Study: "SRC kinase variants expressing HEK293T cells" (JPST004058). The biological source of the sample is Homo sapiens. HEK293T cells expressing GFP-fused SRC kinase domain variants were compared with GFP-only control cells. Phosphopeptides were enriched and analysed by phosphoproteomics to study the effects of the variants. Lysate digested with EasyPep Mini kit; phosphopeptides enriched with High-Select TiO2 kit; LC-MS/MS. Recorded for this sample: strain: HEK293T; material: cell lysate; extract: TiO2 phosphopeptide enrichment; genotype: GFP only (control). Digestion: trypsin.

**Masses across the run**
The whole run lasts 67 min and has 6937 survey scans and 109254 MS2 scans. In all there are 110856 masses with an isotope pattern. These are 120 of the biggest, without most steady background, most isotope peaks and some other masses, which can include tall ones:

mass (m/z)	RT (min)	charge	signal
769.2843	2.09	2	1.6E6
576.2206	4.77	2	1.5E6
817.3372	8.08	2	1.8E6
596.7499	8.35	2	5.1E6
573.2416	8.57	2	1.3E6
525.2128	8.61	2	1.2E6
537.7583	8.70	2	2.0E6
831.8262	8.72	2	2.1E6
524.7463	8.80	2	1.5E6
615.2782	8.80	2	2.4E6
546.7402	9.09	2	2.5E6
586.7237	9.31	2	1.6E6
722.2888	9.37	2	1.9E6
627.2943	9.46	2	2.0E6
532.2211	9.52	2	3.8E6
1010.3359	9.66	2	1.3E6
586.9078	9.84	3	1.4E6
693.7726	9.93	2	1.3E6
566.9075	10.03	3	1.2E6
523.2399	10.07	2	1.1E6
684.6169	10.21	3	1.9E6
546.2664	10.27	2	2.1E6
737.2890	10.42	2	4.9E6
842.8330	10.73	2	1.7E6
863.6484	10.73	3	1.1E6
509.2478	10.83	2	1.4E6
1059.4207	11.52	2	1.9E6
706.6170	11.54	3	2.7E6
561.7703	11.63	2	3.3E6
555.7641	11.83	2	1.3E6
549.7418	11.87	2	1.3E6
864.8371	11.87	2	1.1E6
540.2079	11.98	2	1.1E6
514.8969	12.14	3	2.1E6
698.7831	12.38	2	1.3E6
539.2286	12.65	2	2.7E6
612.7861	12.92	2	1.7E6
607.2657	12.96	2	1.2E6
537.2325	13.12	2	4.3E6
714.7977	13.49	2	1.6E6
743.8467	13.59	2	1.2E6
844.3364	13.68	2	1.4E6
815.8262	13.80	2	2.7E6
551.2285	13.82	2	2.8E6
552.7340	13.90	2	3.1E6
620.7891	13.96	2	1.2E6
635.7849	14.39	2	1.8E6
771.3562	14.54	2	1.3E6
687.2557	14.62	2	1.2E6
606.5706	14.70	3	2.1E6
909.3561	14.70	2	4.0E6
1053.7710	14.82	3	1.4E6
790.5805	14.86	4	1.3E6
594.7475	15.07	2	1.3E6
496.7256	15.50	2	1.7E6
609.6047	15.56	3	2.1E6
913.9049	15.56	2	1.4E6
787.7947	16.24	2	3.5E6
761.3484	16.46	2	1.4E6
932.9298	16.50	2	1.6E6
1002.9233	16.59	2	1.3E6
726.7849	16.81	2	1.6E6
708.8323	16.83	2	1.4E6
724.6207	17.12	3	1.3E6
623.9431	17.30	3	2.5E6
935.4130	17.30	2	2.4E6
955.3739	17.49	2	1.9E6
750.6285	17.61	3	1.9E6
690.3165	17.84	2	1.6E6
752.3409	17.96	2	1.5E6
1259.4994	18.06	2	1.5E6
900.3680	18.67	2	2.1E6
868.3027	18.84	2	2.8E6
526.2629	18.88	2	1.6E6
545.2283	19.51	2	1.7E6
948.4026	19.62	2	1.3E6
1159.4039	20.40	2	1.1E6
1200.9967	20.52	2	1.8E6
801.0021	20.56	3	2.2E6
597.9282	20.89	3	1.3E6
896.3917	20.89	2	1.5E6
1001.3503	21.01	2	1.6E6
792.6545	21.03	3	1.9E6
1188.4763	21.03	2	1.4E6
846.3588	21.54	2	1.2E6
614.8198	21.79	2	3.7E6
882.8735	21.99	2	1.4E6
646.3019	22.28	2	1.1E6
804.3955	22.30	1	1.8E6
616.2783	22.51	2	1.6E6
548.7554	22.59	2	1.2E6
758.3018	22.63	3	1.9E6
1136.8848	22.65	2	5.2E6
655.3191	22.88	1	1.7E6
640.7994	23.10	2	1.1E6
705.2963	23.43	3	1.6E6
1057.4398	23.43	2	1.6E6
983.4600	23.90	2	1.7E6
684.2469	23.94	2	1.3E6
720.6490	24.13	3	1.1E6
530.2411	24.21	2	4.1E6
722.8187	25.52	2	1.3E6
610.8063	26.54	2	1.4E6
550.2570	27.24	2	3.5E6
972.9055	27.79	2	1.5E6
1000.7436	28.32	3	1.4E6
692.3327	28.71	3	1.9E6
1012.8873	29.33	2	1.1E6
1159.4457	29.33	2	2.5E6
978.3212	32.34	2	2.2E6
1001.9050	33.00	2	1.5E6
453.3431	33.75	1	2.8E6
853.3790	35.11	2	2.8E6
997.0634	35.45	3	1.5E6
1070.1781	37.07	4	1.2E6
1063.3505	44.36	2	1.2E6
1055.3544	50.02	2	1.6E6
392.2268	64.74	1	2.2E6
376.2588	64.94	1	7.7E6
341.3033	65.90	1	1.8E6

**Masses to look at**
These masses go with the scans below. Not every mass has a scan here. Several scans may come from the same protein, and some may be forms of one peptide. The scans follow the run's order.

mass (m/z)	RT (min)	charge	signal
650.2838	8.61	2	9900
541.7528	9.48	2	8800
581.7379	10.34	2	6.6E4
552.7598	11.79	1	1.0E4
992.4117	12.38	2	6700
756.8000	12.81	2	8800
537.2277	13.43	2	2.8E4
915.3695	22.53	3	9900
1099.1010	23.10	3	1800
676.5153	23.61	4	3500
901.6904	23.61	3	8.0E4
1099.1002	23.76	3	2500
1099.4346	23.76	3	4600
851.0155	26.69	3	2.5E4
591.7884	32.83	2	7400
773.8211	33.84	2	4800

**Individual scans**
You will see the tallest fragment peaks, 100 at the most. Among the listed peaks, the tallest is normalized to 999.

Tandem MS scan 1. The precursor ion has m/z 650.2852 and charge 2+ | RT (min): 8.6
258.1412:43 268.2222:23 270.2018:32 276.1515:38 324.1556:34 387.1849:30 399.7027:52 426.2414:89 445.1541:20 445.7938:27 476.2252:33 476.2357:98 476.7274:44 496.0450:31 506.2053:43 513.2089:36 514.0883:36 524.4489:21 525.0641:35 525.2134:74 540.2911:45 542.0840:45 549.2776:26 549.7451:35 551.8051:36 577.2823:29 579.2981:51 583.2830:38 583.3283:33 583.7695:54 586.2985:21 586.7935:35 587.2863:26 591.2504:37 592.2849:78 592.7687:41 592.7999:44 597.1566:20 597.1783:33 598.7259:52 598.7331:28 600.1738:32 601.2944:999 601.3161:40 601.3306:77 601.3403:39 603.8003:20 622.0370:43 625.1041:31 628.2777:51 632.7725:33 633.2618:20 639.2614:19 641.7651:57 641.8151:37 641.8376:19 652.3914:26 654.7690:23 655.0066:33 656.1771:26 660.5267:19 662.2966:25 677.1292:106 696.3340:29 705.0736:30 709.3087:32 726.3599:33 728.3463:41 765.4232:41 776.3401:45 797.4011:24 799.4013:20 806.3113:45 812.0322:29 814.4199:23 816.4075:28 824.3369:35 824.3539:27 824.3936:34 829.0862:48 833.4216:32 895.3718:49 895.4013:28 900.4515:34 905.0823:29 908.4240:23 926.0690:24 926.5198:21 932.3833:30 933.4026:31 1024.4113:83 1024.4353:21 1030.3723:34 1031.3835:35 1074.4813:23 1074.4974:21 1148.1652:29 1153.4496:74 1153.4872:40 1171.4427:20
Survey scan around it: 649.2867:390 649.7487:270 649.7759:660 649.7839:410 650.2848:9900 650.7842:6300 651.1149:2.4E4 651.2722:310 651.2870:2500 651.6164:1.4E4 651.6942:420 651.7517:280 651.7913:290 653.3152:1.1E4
Best candidate: LRSS[+79.9663]NADAEEK
Confidence: 60%
Also possible: LRS[+79.9663]SNADAEEK - 35%
Matched peaks, taking the likeliest candidate:
ion	m/z
prec-98(2+)	601.2944
y4	476.2357
b4-98	426.2414
b9	1024.4113
b10	1153.4496
prec-17(2+)	641.7651
b8	895.3718
b5-98	540.2911
b7-18	806.3113
y7	776.3401
b4-18	506.2053
y2-18	258.1412
y2	276.1515
y5	591.2504
b7	824.3369
y9 isotope	1031.3835
y9	1030.3723
b7-98	726.3599
b6	709.3087
y9-98	932.3833
y3-18	387.1849
y6	662.2966
b8-98	797.4011
internal DAEE	445.1541

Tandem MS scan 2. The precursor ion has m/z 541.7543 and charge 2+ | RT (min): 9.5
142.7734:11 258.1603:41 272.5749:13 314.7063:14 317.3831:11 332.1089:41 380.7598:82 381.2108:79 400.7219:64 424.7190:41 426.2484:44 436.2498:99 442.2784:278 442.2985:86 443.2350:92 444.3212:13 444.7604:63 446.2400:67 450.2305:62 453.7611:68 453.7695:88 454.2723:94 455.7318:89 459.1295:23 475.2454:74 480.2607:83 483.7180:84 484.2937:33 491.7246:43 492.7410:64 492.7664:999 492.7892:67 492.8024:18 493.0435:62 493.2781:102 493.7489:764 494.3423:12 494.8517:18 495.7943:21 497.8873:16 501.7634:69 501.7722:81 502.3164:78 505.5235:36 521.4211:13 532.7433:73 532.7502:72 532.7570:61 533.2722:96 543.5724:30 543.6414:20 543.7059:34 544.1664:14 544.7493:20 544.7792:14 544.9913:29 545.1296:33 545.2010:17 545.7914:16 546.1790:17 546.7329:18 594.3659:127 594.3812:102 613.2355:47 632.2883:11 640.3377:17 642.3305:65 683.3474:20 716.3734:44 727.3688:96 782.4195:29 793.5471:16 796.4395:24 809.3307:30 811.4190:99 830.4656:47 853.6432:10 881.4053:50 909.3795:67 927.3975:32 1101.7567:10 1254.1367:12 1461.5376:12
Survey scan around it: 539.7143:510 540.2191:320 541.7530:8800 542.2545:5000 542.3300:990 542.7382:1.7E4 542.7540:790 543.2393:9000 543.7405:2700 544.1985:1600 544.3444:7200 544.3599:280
Best candidate: TRSES[+79.9663]PAVR
Confidence: 75%
Also possible: TRS[+79.9663]ESPAVR - 15%
Matched peaks, taking the likeliest candidate:
ion	m/z
prec-98(2+)	492.7664
y4	442.2784
y7-98	727.3688
prec-18(2+)	532.7502
b2	258.1603
b7	809.3307
y6-98	640.3377

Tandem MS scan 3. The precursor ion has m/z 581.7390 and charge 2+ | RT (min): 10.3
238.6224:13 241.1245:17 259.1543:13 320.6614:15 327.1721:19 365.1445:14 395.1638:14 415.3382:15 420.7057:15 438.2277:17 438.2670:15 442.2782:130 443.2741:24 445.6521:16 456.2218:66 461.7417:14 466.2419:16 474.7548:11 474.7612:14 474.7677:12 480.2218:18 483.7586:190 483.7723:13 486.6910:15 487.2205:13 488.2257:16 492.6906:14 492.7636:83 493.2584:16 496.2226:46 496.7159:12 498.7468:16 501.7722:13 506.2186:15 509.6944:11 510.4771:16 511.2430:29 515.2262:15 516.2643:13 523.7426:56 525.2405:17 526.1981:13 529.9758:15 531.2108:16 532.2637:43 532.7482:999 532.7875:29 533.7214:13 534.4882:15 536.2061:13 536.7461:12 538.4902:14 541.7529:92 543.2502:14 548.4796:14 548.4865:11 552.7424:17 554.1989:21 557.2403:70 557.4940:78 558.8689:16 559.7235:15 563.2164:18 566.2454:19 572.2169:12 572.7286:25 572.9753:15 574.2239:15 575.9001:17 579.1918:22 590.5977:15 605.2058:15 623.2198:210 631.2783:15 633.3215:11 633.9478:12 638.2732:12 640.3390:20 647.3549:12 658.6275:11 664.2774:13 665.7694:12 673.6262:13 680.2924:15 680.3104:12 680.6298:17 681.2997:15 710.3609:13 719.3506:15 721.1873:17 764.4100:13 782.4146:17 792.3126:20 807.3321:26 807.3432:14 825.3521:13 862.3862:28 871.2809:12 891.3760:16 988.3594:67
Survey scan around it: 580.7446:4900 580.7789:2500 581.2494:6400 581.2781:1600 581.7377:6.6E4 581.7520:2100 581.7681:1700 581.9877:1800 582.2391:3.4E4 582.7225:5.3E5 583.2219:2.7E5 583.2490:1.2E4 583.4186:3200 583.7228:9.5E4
Best candidate: TRS[+79.9663]ES[+79.9663]PAVR
Confidence: 80%
Also possible: T[+79.9663]RSES[+79.9663]PAVR - 20%
Matched peaks, taking the likeliest candidate:
ion	m/z
prec-98(2+)	532.7482
b5-98	623.2198
y4	442.2782
b8	988.3594
b4-98	456.2218
prec-18(2+)	572.7286
b4	554.1989
y6-98	640.3390
b3-98	327.1721
b5	721.1873
y8(2+)	531.2108
y7-98	807.3432
b7-18	871.2809

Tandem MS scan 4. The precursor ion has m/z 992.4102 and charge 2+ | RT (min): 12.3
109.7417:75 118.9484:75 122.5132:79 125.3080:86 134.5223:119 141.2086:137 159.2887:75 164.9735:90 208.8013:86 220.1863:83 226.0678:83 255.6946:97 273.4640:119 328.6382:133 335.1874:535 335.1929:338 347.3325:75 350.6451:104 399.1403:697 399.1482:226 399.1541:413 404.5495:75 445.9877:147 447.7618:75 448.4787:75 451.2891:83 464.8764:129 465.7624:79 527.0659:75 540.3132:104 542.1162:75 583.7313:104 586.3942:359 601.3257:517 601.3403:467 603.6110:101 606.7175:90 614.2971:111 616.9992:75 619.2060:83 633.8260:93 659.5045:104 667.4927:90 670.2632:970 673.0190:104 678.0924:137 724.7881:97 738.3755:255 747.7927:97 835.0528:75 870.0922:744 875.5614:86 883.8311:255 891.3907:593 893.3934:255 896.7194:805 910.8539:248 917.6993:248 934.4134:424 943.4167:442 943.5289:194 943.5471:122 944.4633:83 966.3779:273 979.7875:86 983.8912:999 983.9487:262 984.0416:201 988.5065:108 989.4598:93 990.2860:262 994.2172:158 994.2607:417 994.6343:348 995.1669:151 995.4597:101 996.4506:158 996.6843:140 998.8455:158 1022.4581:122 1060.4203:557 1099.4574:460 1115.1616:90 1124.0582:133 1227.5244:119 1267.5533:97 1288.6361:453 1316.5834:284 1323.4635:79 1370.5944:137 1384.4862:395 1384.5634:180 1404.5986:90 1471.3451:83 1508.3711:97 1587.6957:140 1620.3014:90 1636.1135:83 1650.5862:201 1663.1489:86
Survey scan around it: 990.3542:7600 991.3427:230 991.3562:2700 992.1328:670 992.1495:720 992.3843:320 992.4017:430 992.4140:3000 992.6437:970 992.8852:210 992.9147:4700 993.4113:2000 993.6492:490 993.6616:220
Best candidate: THC[+57.0215]VGDSQSSASS[+79.9663]PPATSK
Confidence: 35%
Also possible: THC[+57.0215]VGDSQSSAS[+79.9663]SPPATSK - 25%; THC[+57.0215]VGDSQSS[+79.9663]ASSPPATSK - 15%; THC[+57.0215]VGDSQS[+79.9663]SASSPPATSK - 10%
Matched peaks, taking the likeliest candidate:
ion	m/z
prec-17(2+)	983.8912
b6	670.2632
y11	1099.4574
prec-98(2+)	943.4167
b13	1384.4862
y3	335.1929
b18-17(2+)	910.8539
b3	399.1482
y12	1227.5244

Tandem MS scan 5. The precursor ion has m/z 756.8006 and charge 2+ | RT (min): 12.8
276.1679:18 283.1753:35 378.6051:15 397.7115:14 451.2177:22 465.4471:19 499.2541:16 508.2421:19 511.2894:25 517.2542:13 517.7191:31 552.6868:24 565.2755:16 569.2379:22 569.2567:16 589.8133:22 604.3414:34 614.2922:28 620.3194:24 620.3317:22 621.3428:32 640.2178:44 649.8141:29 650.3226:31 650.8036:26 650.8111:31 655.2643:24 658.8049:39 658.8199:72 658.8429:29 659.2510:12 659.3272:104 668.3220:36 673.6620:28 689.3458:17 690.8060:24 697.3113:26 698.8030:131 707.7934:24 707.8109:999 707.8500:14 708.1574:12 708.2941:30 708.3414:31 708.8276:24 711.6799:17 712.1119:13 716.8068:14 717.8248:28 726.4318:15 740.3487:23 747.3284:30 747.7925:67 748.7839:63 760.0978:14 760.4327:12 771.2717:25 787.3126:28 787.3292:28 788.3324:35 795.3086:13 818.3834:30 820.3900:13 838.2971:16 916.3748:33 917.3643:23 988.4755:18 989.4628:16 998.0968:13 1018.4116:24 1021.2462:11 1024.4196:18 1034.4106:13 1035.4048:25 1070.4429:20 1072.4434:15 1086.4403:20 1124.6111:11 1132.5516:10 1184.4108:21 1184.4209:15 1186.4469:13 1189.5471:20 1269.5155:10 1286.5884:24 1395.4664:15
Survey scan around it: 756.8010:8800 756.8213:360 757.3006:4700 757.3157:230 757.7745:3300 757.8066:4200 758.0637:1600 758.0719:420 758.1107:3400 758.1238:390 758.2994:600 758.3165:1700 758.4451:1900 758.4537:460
Best candidate: KAES[+79.9663]TES[+79.9663]IGSSEK
Confidence: 35%
Also possible: KAES[+79.9663]TESIGSS[+79.9663]EK - 20%; KAEST[+79.9663]ES[+79.9663]IGSSEK - 15%; KAEST[+79.9663]ESIGSS[+79.9663]EK - 10%
Matched peaks, taking the likeliest candidate:
ion	m/z
prec-98(2+)	707.8109
prec-18(2+)	747.7925
y8	916.3748
y8-98	818.3834
y7	787.3292
y6	620.3194
y10	1184.4108
y10-98	1086.4403
y7-98	689.3458
b5-98	499.2541

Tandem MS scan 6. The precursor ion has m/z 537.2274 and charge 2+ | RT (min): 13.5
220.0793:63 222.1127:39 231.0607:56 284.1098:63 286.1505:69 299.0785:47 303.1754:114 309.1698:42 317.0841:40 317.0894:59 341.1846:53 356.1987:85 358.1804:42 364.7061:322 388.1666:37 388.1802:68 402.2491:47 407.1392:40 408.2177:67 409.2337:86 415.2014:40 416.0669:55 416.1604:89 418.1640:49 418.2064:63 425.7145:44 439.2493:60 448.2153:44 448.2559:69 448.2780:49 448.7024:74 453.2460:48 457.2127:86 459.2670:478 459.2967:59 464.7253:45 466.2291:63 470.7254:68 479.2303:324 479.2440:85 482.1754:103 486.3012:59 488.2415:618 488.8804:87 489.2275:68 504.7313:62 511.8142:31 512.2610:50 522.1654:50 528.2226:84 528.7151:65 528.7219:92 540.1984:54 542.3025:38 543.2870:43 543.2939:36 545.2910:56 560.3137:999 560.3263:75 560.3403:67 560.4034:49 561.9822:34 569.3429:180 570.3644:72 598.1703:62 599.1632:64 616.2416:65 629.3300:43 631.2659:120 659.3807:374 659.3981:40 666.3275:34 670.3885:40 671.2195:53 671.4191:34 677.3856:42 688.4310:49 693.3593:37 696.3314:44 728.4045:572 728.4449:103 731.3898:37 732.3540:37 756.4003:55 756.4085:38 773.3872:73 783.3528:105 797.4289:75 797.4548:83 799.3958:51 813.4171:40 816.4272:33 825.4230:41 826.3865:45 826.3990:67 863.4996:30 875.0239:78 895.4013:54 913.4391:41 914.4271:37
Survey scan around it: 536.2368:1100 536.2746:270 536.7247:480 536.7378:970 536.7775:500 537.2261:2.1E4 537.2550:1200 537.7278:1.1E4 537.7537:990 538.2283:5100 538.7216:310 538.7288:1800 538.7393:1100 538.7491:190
Best candidate: C[+57.0215]SS[+79.9663]VTGVQR
Confidence: 98%
Also possible: none close
Matched peaks:
ion	m/z
y5	560.3137
prec-98(2+)	488.2415
y7-98	728.4045
y4	459.2670
y6	659.3807
y7-98(2+)	364.7061
y2	303.1754
prec-18(2+) isotope	528.7219
b4-98	416.1604
y8(2+)	457.2127
prec-18(2+)	528.2226
y8-17(2+)	448.7024
y2-17	286.1505
y8-98(2+)	408.2177
prec-17(2+)	528.7151
a2	220.0793
b3-98	317.0894
y8-18	895.4013
y3	402.2491
y7	826.3865
y5-17	543.2870
y5-18	542.3025

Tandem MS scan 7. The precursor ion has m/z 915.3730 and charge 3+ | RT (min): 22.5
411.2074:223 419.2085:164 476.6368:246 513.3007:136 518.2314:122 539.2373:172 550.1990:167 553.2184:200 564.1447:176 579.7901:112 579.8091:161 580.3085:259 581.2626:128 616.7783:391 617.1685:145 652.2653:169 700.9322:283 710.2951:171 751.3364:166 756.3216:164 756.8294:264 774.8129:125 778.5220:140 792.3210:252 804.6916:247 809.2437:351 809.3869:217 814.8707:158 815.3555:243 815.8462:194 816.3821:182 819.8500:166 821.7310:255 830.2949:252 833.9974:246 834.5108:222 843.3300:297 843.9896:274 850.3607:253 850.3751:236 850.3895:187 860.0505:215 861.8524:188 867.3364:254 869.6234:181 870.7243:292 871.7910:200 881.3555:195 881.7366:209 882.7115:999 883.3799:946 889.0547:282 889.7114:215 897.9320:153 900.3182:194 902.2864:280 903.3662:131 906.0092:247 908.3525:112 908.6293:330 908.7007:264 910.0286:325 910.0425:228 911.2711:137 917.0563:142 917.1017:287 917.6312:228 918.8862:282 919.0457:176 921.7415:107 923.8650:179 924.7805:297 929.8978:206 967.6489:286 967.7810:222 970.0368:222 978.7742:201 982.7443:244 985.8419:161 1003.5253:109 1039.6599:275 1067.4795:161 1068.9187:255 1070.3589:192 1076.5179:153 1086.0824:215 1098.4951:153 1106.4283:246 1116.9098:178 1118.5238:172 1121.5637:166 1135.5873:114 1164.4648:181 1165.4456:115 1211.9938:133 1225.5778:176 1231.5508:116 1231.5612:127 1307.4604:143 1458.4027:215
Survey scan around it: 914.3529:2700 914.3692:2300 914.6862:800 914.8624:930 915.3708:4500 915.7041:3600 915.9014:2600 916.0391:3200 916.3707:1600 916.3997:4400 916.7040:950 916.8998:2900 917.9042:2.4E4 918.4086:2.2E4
Best candidate: unidentified

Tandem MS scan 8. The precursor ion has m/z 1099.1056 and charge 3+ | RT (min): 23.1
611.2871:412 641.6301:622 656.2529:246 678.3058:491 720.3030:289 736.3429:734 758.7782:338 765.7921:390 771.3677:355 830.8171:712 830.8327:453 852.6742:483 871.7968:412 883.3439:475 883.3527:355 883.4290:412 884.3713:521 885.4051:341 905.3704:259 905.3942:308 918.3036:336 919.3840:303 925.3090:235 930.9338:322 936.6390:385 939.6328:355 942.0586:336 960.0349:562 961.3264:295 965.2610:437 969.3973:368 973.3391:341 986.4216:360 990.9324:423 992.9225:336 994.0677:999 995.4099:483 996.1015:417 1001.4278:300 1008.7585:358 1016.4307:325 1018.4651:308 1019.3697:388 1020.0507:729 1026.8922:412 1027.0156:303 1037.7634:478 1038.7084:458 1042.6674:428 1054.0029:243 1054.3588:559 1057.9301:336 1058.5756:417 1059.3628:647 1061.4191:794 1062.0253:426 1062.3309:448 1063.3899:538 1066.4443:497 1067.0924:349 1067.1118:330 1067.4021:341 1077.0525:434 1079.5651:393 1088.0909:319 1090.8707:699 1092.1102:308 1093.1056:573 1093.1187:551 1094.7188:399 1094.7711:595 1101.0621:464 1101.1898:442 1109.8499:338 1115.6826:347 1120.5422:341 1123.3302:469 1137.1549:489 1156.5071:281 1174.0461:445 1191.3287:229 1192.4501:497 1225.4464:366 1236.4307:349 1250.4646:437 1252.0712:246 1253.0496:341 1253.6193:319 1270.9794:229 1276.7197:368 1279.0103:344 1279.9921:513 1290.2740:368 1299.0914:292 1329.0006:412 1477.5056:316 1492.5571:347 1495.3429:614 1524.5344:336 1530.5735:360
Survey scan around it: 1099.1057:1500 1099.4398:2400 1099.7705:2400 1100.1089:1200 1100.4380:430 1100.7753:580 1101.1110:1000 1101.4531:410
Best candidate: LAQDSQQGGMES[+79.9663]PQVEADSGDGDSSEYQDGK
Confidence: 30%
Also possible: LAQDSQQGGMESPQVEADSGDGDSS[+79.9663]EYQDGK - 10%; LAQDSQQGGMESPQVEADSGDGDS[+79.9663]SEYQDGK - 10%
Matched peaks, taking the likeliest candidate:
ion	m/z
prec-18(3+)	1093.1056
prec-98(3+)	1066.4443
y15(2+)	765.7921
y23-18(2+)	1225.4464
y15	1530.5735
b7	771.3677
b9	885.4051
y20-17(2+)	1067.4021
b10	1016.4307

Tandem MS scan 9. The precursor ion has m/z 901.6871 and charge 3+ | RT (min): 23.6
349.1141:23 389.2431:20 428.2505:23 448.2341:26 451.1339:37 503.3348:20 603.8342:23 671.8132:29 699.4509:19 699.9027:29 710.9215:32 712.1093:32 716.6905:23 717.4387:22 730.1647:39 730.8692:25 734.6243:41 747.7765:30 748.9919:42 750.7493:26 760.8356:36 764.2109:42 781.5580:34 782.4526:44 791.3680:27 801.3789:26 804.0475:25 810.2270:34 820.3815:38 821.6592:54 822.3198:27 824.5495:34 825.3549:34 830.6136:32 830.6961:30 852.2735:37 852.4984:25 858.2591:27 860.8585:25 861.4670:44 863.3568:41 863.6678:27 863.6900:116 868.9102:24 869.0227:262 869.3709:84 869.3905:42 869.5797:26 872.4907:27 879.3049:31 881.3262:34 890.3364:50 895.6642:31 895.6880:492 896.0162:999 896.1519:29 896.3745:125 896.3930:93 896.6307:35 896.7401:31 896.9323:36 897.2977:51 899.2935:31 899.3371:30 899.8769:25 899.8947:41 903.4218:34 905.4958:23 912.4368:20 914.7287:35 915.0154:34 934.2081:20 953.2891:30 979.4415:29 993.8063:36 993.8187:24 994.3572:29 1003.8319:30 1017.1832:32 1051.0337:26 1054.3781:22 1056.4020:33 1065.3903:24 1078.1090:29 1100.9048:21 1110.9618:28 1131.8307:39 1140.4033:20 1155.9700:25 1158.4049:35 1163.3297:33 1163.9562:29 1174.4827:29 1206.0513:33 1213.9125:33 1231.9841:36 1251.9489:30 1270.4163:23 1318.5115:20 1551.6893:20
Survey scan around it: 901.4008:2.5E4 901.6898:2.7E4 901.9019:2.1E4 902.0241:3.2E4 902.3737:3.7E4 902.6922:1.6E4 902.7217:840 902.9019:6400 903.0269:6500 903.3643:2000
Best candidate: QNGS[+79.9663]NDSDRYSDNEEDS[+79.9663]KIELK
Confidence: 25%
Also possible: QNGS[+79.9663]NDSDRYS[+79.9663]DNEEDSKIELK - 10%; QNGSNDS[+79.9663]DRYSDNEEDS[+79.9663]KIELK - 10%
Matched peaks, taking the likeliest candidate:
ion	m/z
prec-17(3+)	896.0162
prec-18(3+)	895.6880
prec-98(3+)	869.0227
y13(2+)	825.3549
b20-17(2+)	1213.9125
b9	1054.3781
y3	389.2431
y7	912.4368
y13-98	1551.6893
y6-98	699.4509

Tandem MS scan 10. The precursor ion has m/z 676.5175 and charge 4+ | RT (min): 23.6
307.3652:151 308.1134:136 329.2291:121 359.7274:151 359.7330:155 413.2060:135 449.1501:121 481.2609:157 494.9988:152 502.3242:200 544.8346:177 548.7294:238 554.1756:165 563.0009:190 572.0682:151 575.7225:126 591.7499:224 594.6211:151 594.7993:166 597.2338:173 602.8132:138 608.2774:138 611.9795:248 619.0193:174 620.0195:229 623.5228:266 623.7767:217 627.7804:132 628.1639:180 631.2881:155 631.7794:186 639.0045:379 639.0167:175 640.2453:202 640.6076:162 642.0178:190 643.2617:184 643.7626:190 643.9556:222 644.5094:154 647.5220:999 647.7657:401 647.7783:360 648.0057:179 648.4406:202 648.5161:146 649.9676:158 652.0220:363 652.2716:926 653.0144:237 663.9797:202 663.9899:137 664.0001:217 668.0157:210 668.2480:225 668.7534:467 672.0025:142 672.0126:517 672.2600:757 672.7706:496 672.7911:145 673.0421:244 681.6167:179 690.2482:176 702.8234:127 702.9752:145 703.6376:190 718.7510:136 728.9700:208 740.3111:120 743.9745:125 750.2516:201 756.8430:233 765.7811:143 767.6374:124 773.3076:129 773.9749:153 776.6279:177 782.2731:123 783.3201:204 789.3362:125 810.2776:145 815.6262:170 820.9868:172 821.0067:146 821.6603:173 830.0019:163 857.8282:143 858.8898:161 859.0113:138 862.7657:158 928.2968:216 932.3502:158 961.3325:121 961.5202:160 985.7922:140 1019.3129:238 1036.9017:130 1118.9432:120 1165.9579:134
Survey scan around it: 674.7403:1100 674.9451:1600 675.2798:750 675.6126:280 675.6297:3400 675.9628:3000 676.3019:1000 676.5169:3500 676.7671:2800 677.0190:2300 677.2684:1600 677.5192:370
Best candidate: QNGS[+79.9663]NDSDRYS[+79.9663]DNEEDSKIELK
Confidence: 20%
Also possible: QNGS[+79.9663]NDS[+79.9663]DRYSDNEEDSKIELK - 20%; QNGSNDS[+79.9663]DRYS[+79.9663]DNEEDSKIELK - 10%; QNGS[+79.9663]NDSDRY[+79.9663]SDNEEDSKIELK - 5%
Matched peaks, taking the likeliest candidate:
ion	m/z
prec-98(4+) isotope	652.2716
prec-17(4+)	672.2600
prec-18(4+)	672.0126
prec-98(4+)	652.0220
y4	502.3242
y20(3+)	820.9868
y8	961.5202
b14-18(2+)	862.7657
y8(2+)	481.2609
y10(2+)	602.8132
y21(3+)	859.0113

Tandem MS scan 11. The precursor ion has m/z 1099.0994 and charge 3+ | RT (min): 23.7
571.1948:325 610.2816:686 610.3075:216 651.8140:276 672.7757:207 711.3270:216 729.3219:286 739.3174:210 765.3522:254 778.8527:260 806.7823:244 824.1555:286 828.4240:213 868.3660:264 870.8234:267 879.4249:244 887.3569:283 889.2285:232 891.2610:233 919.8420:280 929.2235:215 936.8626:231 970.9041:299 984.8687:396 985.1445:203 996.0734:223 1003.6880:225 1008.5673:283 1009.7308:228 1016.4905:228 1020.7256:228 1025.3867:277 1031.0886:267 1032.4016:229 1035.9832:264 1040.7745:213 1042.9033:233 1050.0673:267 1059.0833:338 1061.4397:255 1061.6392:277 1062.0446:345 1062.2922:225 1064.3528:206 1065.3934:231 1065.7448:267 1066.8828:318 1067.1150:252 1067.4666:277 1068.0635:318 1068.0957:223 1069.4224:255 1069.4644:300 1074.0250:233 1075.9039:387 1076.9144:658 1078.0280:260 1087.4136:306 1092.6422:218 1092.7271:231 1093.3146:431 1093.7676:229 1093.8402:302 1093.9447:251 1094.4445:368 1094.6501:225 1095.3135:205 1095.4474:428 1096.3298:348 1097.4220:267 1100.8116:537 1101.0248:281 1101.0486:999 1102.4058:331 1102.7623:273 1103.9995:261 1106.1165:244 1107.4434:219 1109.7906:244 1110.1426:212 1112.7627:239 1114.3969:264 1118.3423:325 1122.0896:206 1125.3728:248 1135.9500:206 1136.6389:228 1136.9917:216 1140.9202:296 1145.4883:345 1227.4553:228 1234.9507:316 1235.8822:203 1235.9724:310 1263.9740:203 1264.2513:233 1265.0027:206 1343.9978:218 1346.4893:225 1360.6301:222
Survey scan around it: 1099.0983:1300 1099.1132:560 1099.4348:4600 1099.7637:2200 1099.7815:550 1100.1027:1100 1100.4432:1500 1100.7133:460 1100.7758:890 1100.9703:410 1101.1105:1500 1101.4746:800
Best candidate: LAQDSQQGGMESPQVEADS[+79.9663]GDGDSSEYQDGK
Confidence: 30%
Also possible: LAQDSQQGGMESPQVEADSGDGDS[+79.9663]SEYQDGK - 20%; LAQDSQQGGMESPQVEADSGDGDSS[+79.9663]EYQDGK - 5%
Matched peaks, taking the likeliest candidate:
ion	m/z
y5	610.2816
y20(2+)	1075.9039
b11	1145.4883
y20-18(2+)	1066.8828
y17(2+)	919.8420
b9-17	868.3660
y19(2+)	1032.4016
y6	739.3174

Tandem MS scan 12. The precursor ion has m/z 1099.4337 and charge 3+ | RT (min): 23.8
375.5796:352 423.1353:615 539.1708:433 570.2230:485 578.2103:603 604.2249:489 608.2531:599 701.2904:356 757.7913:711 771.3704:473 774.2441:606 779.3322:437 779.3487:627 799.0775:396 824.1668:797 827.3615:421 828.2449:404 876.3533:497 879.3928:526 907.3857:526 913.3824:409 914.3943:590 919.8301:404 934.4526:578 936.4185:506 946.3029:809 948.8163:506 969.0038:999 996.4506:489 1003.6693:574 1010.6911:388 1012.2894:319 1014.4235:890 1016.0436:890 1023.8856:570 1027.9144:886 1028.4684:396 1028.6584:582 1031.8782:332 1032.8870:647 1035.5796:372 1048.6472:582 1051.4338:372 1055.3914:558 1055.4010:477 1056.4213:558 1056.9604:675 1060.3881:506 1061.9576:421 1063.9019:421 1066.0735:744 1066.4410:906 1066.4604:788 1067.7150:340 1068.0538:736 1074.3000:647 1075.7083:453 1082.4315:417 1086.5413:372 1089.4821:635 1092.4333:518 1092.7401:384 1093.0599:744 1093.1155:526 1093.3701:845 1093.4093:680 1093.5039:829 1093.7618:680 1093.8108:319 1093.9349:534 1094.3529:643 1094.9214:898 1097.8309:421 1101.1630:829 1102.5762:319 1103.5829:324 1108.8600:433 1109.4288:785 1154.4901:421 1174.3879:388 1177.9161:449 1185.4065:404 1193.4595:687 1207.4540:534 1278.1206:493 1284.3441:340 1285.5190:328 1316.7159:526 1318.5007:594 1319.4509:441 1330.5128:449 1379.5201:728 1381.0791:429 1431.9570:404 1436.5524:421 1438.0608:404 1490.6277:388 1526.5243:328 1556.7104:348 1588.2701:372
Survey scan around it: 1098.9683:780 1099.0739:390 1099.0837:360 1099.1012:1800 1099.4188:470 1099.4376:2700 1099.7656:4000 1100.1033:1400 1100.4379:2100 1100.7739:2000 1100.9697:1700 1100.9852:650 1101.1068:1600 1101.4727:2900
Best candidate: LAQDSQQGGMESPQVEADS[+79.9663]GDGDSSEYQDGK isolated at M+1
Confidence: 35%
Also possible: LAQDSQQGGMESPQVEADSGDGDSS[+79.9663]EYQDGK isolated at M+1 - 5%; LAQDSQQGGMESPQVEADSGDGDS[+79.9663]SEYQDGK isolated at M+1 - 5%
Matched peaks, taking the likeliest candidate:
ion	m/z
prec-98(3+)	1066.4410
prec-17(3+)	1093.4093
y25-17(2+)	1318.5007
y19-17(2+)	1023.8856
prec-18(3+)	1093.1155
b7	771.3704
y8	913.3824
y17(2+)	919.8301
b15	1556.7104

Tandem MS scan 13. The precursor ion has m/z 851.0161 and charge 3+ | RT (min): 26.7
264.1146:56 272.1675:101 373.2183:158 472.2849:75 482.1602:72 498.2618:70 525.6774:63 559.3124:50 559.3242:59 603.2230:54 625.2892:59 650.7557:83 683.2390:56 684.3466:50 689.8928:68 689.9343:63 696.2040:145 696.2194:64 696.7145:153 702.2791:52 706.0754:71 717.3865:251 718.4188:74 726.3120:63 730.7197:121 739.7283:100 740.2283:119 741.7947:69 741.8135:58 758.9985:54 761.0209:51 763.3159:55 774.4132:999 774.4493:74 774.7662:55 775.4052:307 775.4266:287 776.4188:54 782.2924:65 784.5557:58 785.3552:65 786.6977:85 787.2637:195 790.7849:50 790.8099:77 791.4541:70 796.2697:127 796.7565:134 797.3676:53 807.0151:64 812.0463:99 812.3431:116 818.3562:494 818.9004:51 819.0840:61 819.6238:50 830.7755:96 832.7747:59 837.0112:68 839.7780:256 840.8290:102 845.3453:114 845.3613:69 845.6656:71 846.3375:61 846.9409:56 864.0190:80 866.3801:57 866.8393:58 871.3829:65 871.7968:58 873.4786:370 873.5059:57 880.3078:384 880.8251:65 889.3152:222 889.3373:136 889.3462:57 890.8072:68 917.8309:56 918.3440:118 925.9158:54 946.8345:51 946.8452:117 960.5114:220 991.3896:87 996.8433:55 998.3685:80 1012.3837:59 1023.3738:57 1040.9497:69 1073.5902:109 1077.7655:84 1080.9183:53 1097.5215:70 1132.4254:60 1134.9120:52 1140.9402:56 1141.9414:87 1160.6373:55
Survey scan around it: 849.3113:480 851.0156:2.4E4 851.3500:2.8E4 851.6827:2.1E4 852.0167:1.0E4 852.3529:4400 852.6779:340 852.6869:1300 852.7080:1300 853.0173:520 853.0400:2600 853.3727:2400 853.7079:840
Best candidate: KRTS[+79.9663]S[+79.9663]T[+79.9663]C[+57.0215]SNESLSVGGTSVTPR
Confidence: 20%
Also possible: KRT[+79.9663]S[+79.9663]S[+79.9663]TC[+57.0215]SNESLSVGGTSVTPR - 15%; KRTS[+79.9663]S[+79.9663]TC[+57.0215]S[+79.9663]NESLSVGGTSVTPR - 15%; KRT[+79.9663]S[+79.9663]ST[+79.9663]C[+57.0215]SNESLSVGGTSVTPR - 10%
Matched peaks, taking the likeliest candidate:
ion	m/z
y8	774.4132
prec-98(3+)	818.3562
b14-18(2+)	880.3078
y9	873.4786
b13(2+)	839.7780
y7	717.3865
b14(2+)	889.3152
y10	960.5114
b12-18(2+)	787.2637
y3	373.2183
b10(2+)	696.2040
b12(2+)	796.2697
b11-18(2+)	730.7197
b11(2+) isotope	740.2283
prec-17(3+)	845.3453
y11	1073.5902
y2	272.1675
b11(2+)	739.7283
b13-18(2+)	830.7755
b18-98(2+)	991.3896
y4	472.2849
b7-98(2+)	482.1602
b8-98(2+)	525.6774
y5	559.3242
b15(2+)	917.8309
b17(2+)	996.8433
y12	1160.6373
b19-18(2+)	1080.9183
b13-98(2+)	790.7849

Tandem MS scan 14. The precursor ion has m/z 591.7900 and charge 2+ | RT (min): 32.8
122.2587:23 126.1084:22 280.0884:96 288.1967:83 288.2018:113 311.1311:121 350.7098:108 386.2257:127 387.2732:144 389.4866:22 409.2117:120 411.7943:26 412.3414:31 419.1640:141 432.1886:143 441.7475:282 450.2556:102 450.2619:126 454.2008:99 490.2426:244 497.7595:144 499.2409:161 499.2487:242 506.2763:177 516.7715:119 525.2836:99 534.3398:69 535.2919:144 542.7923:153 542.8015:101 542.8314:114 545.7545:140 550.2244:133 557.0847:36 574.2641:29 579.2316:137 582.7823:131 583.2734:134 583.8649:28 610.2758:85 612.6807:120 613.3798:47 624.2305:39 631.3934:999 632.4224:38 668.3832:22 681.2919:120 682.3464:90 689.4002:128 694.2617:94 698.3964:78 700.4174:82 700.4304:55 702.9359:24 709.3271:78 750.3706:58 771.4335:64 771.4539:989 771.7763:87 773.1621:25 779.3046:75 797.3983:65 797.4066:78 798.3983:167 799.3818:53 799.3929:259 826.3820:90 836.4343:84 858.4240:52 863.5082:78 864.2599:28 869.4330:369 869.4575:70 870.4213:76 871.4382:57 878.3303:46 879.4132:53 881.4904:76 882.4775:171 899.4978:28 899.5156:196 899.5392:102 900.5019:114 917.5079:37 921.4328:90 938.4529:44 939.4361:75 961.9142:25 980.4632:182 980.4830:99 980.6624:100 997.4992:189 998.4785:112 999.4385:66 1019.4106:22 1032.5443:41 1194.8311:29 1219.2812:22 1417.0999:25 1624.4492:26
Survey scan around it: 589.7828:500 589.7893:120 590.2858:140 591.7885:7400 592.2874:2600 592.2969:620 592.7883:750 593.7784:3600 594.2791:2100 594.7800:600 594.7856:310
Best candidate: GQQAS[+79.9663]PFVLR
Confidence: 99%
Also possible: none close
Matched peaks:
ion	m/z
y5	631.3934
y7-98	771.4539
y7	869.4330
y8-18(2+)	490.2426
y8(2+)	499.2487
y8-98	899.5156
y8	997.4992
y8-17	980.4632
y6	798.3983
y3	387.2732
prec-17(2+)	583.2734
prec-18(2+)	582.7823
y7-98(2+)	386.2257
y2	288.2018
y6-98(2+)	350.7098
y8-98(2+)	450.2556
prec-98(2+)	542.8015
b5-98	454.2008
y6-98	700.4174
y4	534.3398
b8-98	797.3983
b8-17	878.3303

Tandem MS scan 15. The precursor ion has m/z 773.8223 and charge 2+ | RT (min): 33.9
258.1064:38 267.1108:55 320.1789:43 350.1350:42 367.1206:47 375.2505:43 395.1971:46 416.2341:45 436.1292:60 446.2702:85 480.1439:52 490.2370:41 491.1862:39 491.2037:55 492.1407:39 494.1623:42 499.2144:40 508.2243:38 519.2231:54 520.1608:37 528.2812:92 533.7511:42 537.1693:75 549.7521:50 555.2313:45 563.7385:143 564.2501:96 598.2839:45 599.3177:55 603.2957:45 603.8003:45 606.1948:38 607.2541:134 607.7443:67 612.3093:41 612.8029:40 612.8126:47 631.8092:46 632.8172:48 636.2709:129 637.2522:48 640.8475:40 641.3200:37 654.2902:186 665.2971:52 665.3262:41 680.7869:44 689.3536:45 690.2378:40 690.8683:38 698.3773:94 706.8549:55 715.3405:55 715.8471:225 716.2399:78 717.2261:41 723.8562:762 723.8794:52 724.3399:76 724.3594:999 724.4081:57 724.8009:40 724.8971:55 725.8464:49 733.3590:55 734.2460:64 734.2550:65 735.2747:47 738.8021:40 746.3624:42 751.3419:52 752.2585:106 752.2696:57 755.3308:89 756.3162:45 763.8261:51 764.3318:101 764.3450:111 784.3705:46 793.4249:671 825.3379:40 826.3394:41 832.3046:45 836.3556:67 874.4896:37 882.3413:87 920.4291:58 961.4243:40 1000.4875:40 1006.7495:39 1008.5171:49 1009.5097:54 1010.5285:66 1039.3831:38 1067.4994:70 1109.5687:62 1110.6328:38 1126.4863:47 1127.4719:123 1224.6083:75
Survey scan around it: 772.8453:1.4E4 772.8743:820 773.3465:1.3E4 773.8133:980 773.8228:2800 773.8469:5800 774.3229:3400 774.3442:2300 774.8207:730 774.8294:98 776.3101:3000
Best candidate: ADFSPFGNS[+79.9663]QGPSR
Confidence: 65%
Also possible: ADFSPFGNSQGPS[+79.9663]R - 25%
Matched peaks, taking the likeliest candidate:
ion	m/z
y10(2+)	563.7385
y11(2+)	607.2541
y8	882.3413
b8	836.3556
b6	665.2971
y10	1126.4863
y8-98	784.3705
y12-98(2+)	631.8092
y10-17(2+)	555.2313
y12(2+)	680.7869
y7 isotope	826.3394
y7	825.3379

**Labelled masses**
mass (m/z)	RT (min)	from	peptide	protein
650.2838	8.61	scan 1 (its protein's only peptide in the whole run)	LRSS[+79.9663]NADAEEK (site uncertain)	PQBP1 (rests on one peptide)
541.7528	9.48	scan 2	TRSES[+79.9663]PAVR (site uncertain)	DNMT3B
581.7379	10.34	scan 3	TRS[+79.9663]ES[+79.9663]PAVR (site uncertain)	DNMT3B
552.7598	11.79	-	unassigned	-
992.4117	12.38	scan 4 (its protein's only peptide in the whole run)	THC[+57.0215]VGDSQSSASS[+79.9663]PPATSK (site uncertain)	ZNF335 (rests on one peptide)
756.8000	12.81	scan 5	KAES[+79.9663]TES[+79.9663]IGSSEK (only a guess)	UPF3B, if the peptide is right
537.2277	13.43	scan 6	C[+57.0215]SS[+79.9663]VTGVQR	TBC1D4
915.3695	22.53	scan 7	unassigned	-
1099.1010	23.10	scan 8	LAQDSQQGGMES[+79.9663]PQVEADSGDGDSSEYQDGK (only a guess)	DNMT3B, if the peptide is right
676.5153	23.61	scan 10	QNGS[+79.9663]NDSDRYS[+79.9663]DNEEDSKIELK (only a guess)	TMPO, if the peptide is right
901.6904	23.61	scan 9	QNGS[+79.9663]NDSDRYSDNEEDS[+79.9663]KIELK (only a guess)	TMPO, if the peptide is right
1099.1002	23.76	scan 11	LAQDSQQGGMESPQVEADS[+79.9663]GDGDSSEYQDGK (only a guess)	DNMT3B, if the peptide is right
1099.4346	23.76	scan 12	LAQDSQQGGMESPQVEADS[+79.9663]GDGDSSEYQDGK isolated at M+1 (only a guess)	DNMT3B, if the peptide is right
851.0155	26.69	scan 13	KRTS[+79.9663]S[+79.9663]T[+79.9663]C[+57.0215]SNESLSVGGTSVTPR (only a guess)	TBC1D4, if the peptide is right
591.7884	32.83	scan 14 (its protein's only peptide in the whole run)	GQQAS[+79.9663]PFVLR	MED18 (rests on one peptide)
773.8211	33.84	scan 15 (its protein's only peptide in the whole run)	ADFSPFGNS[+79.9663]QGPSR (site uncertain)	RAB3GAP2 (rests on one peptide)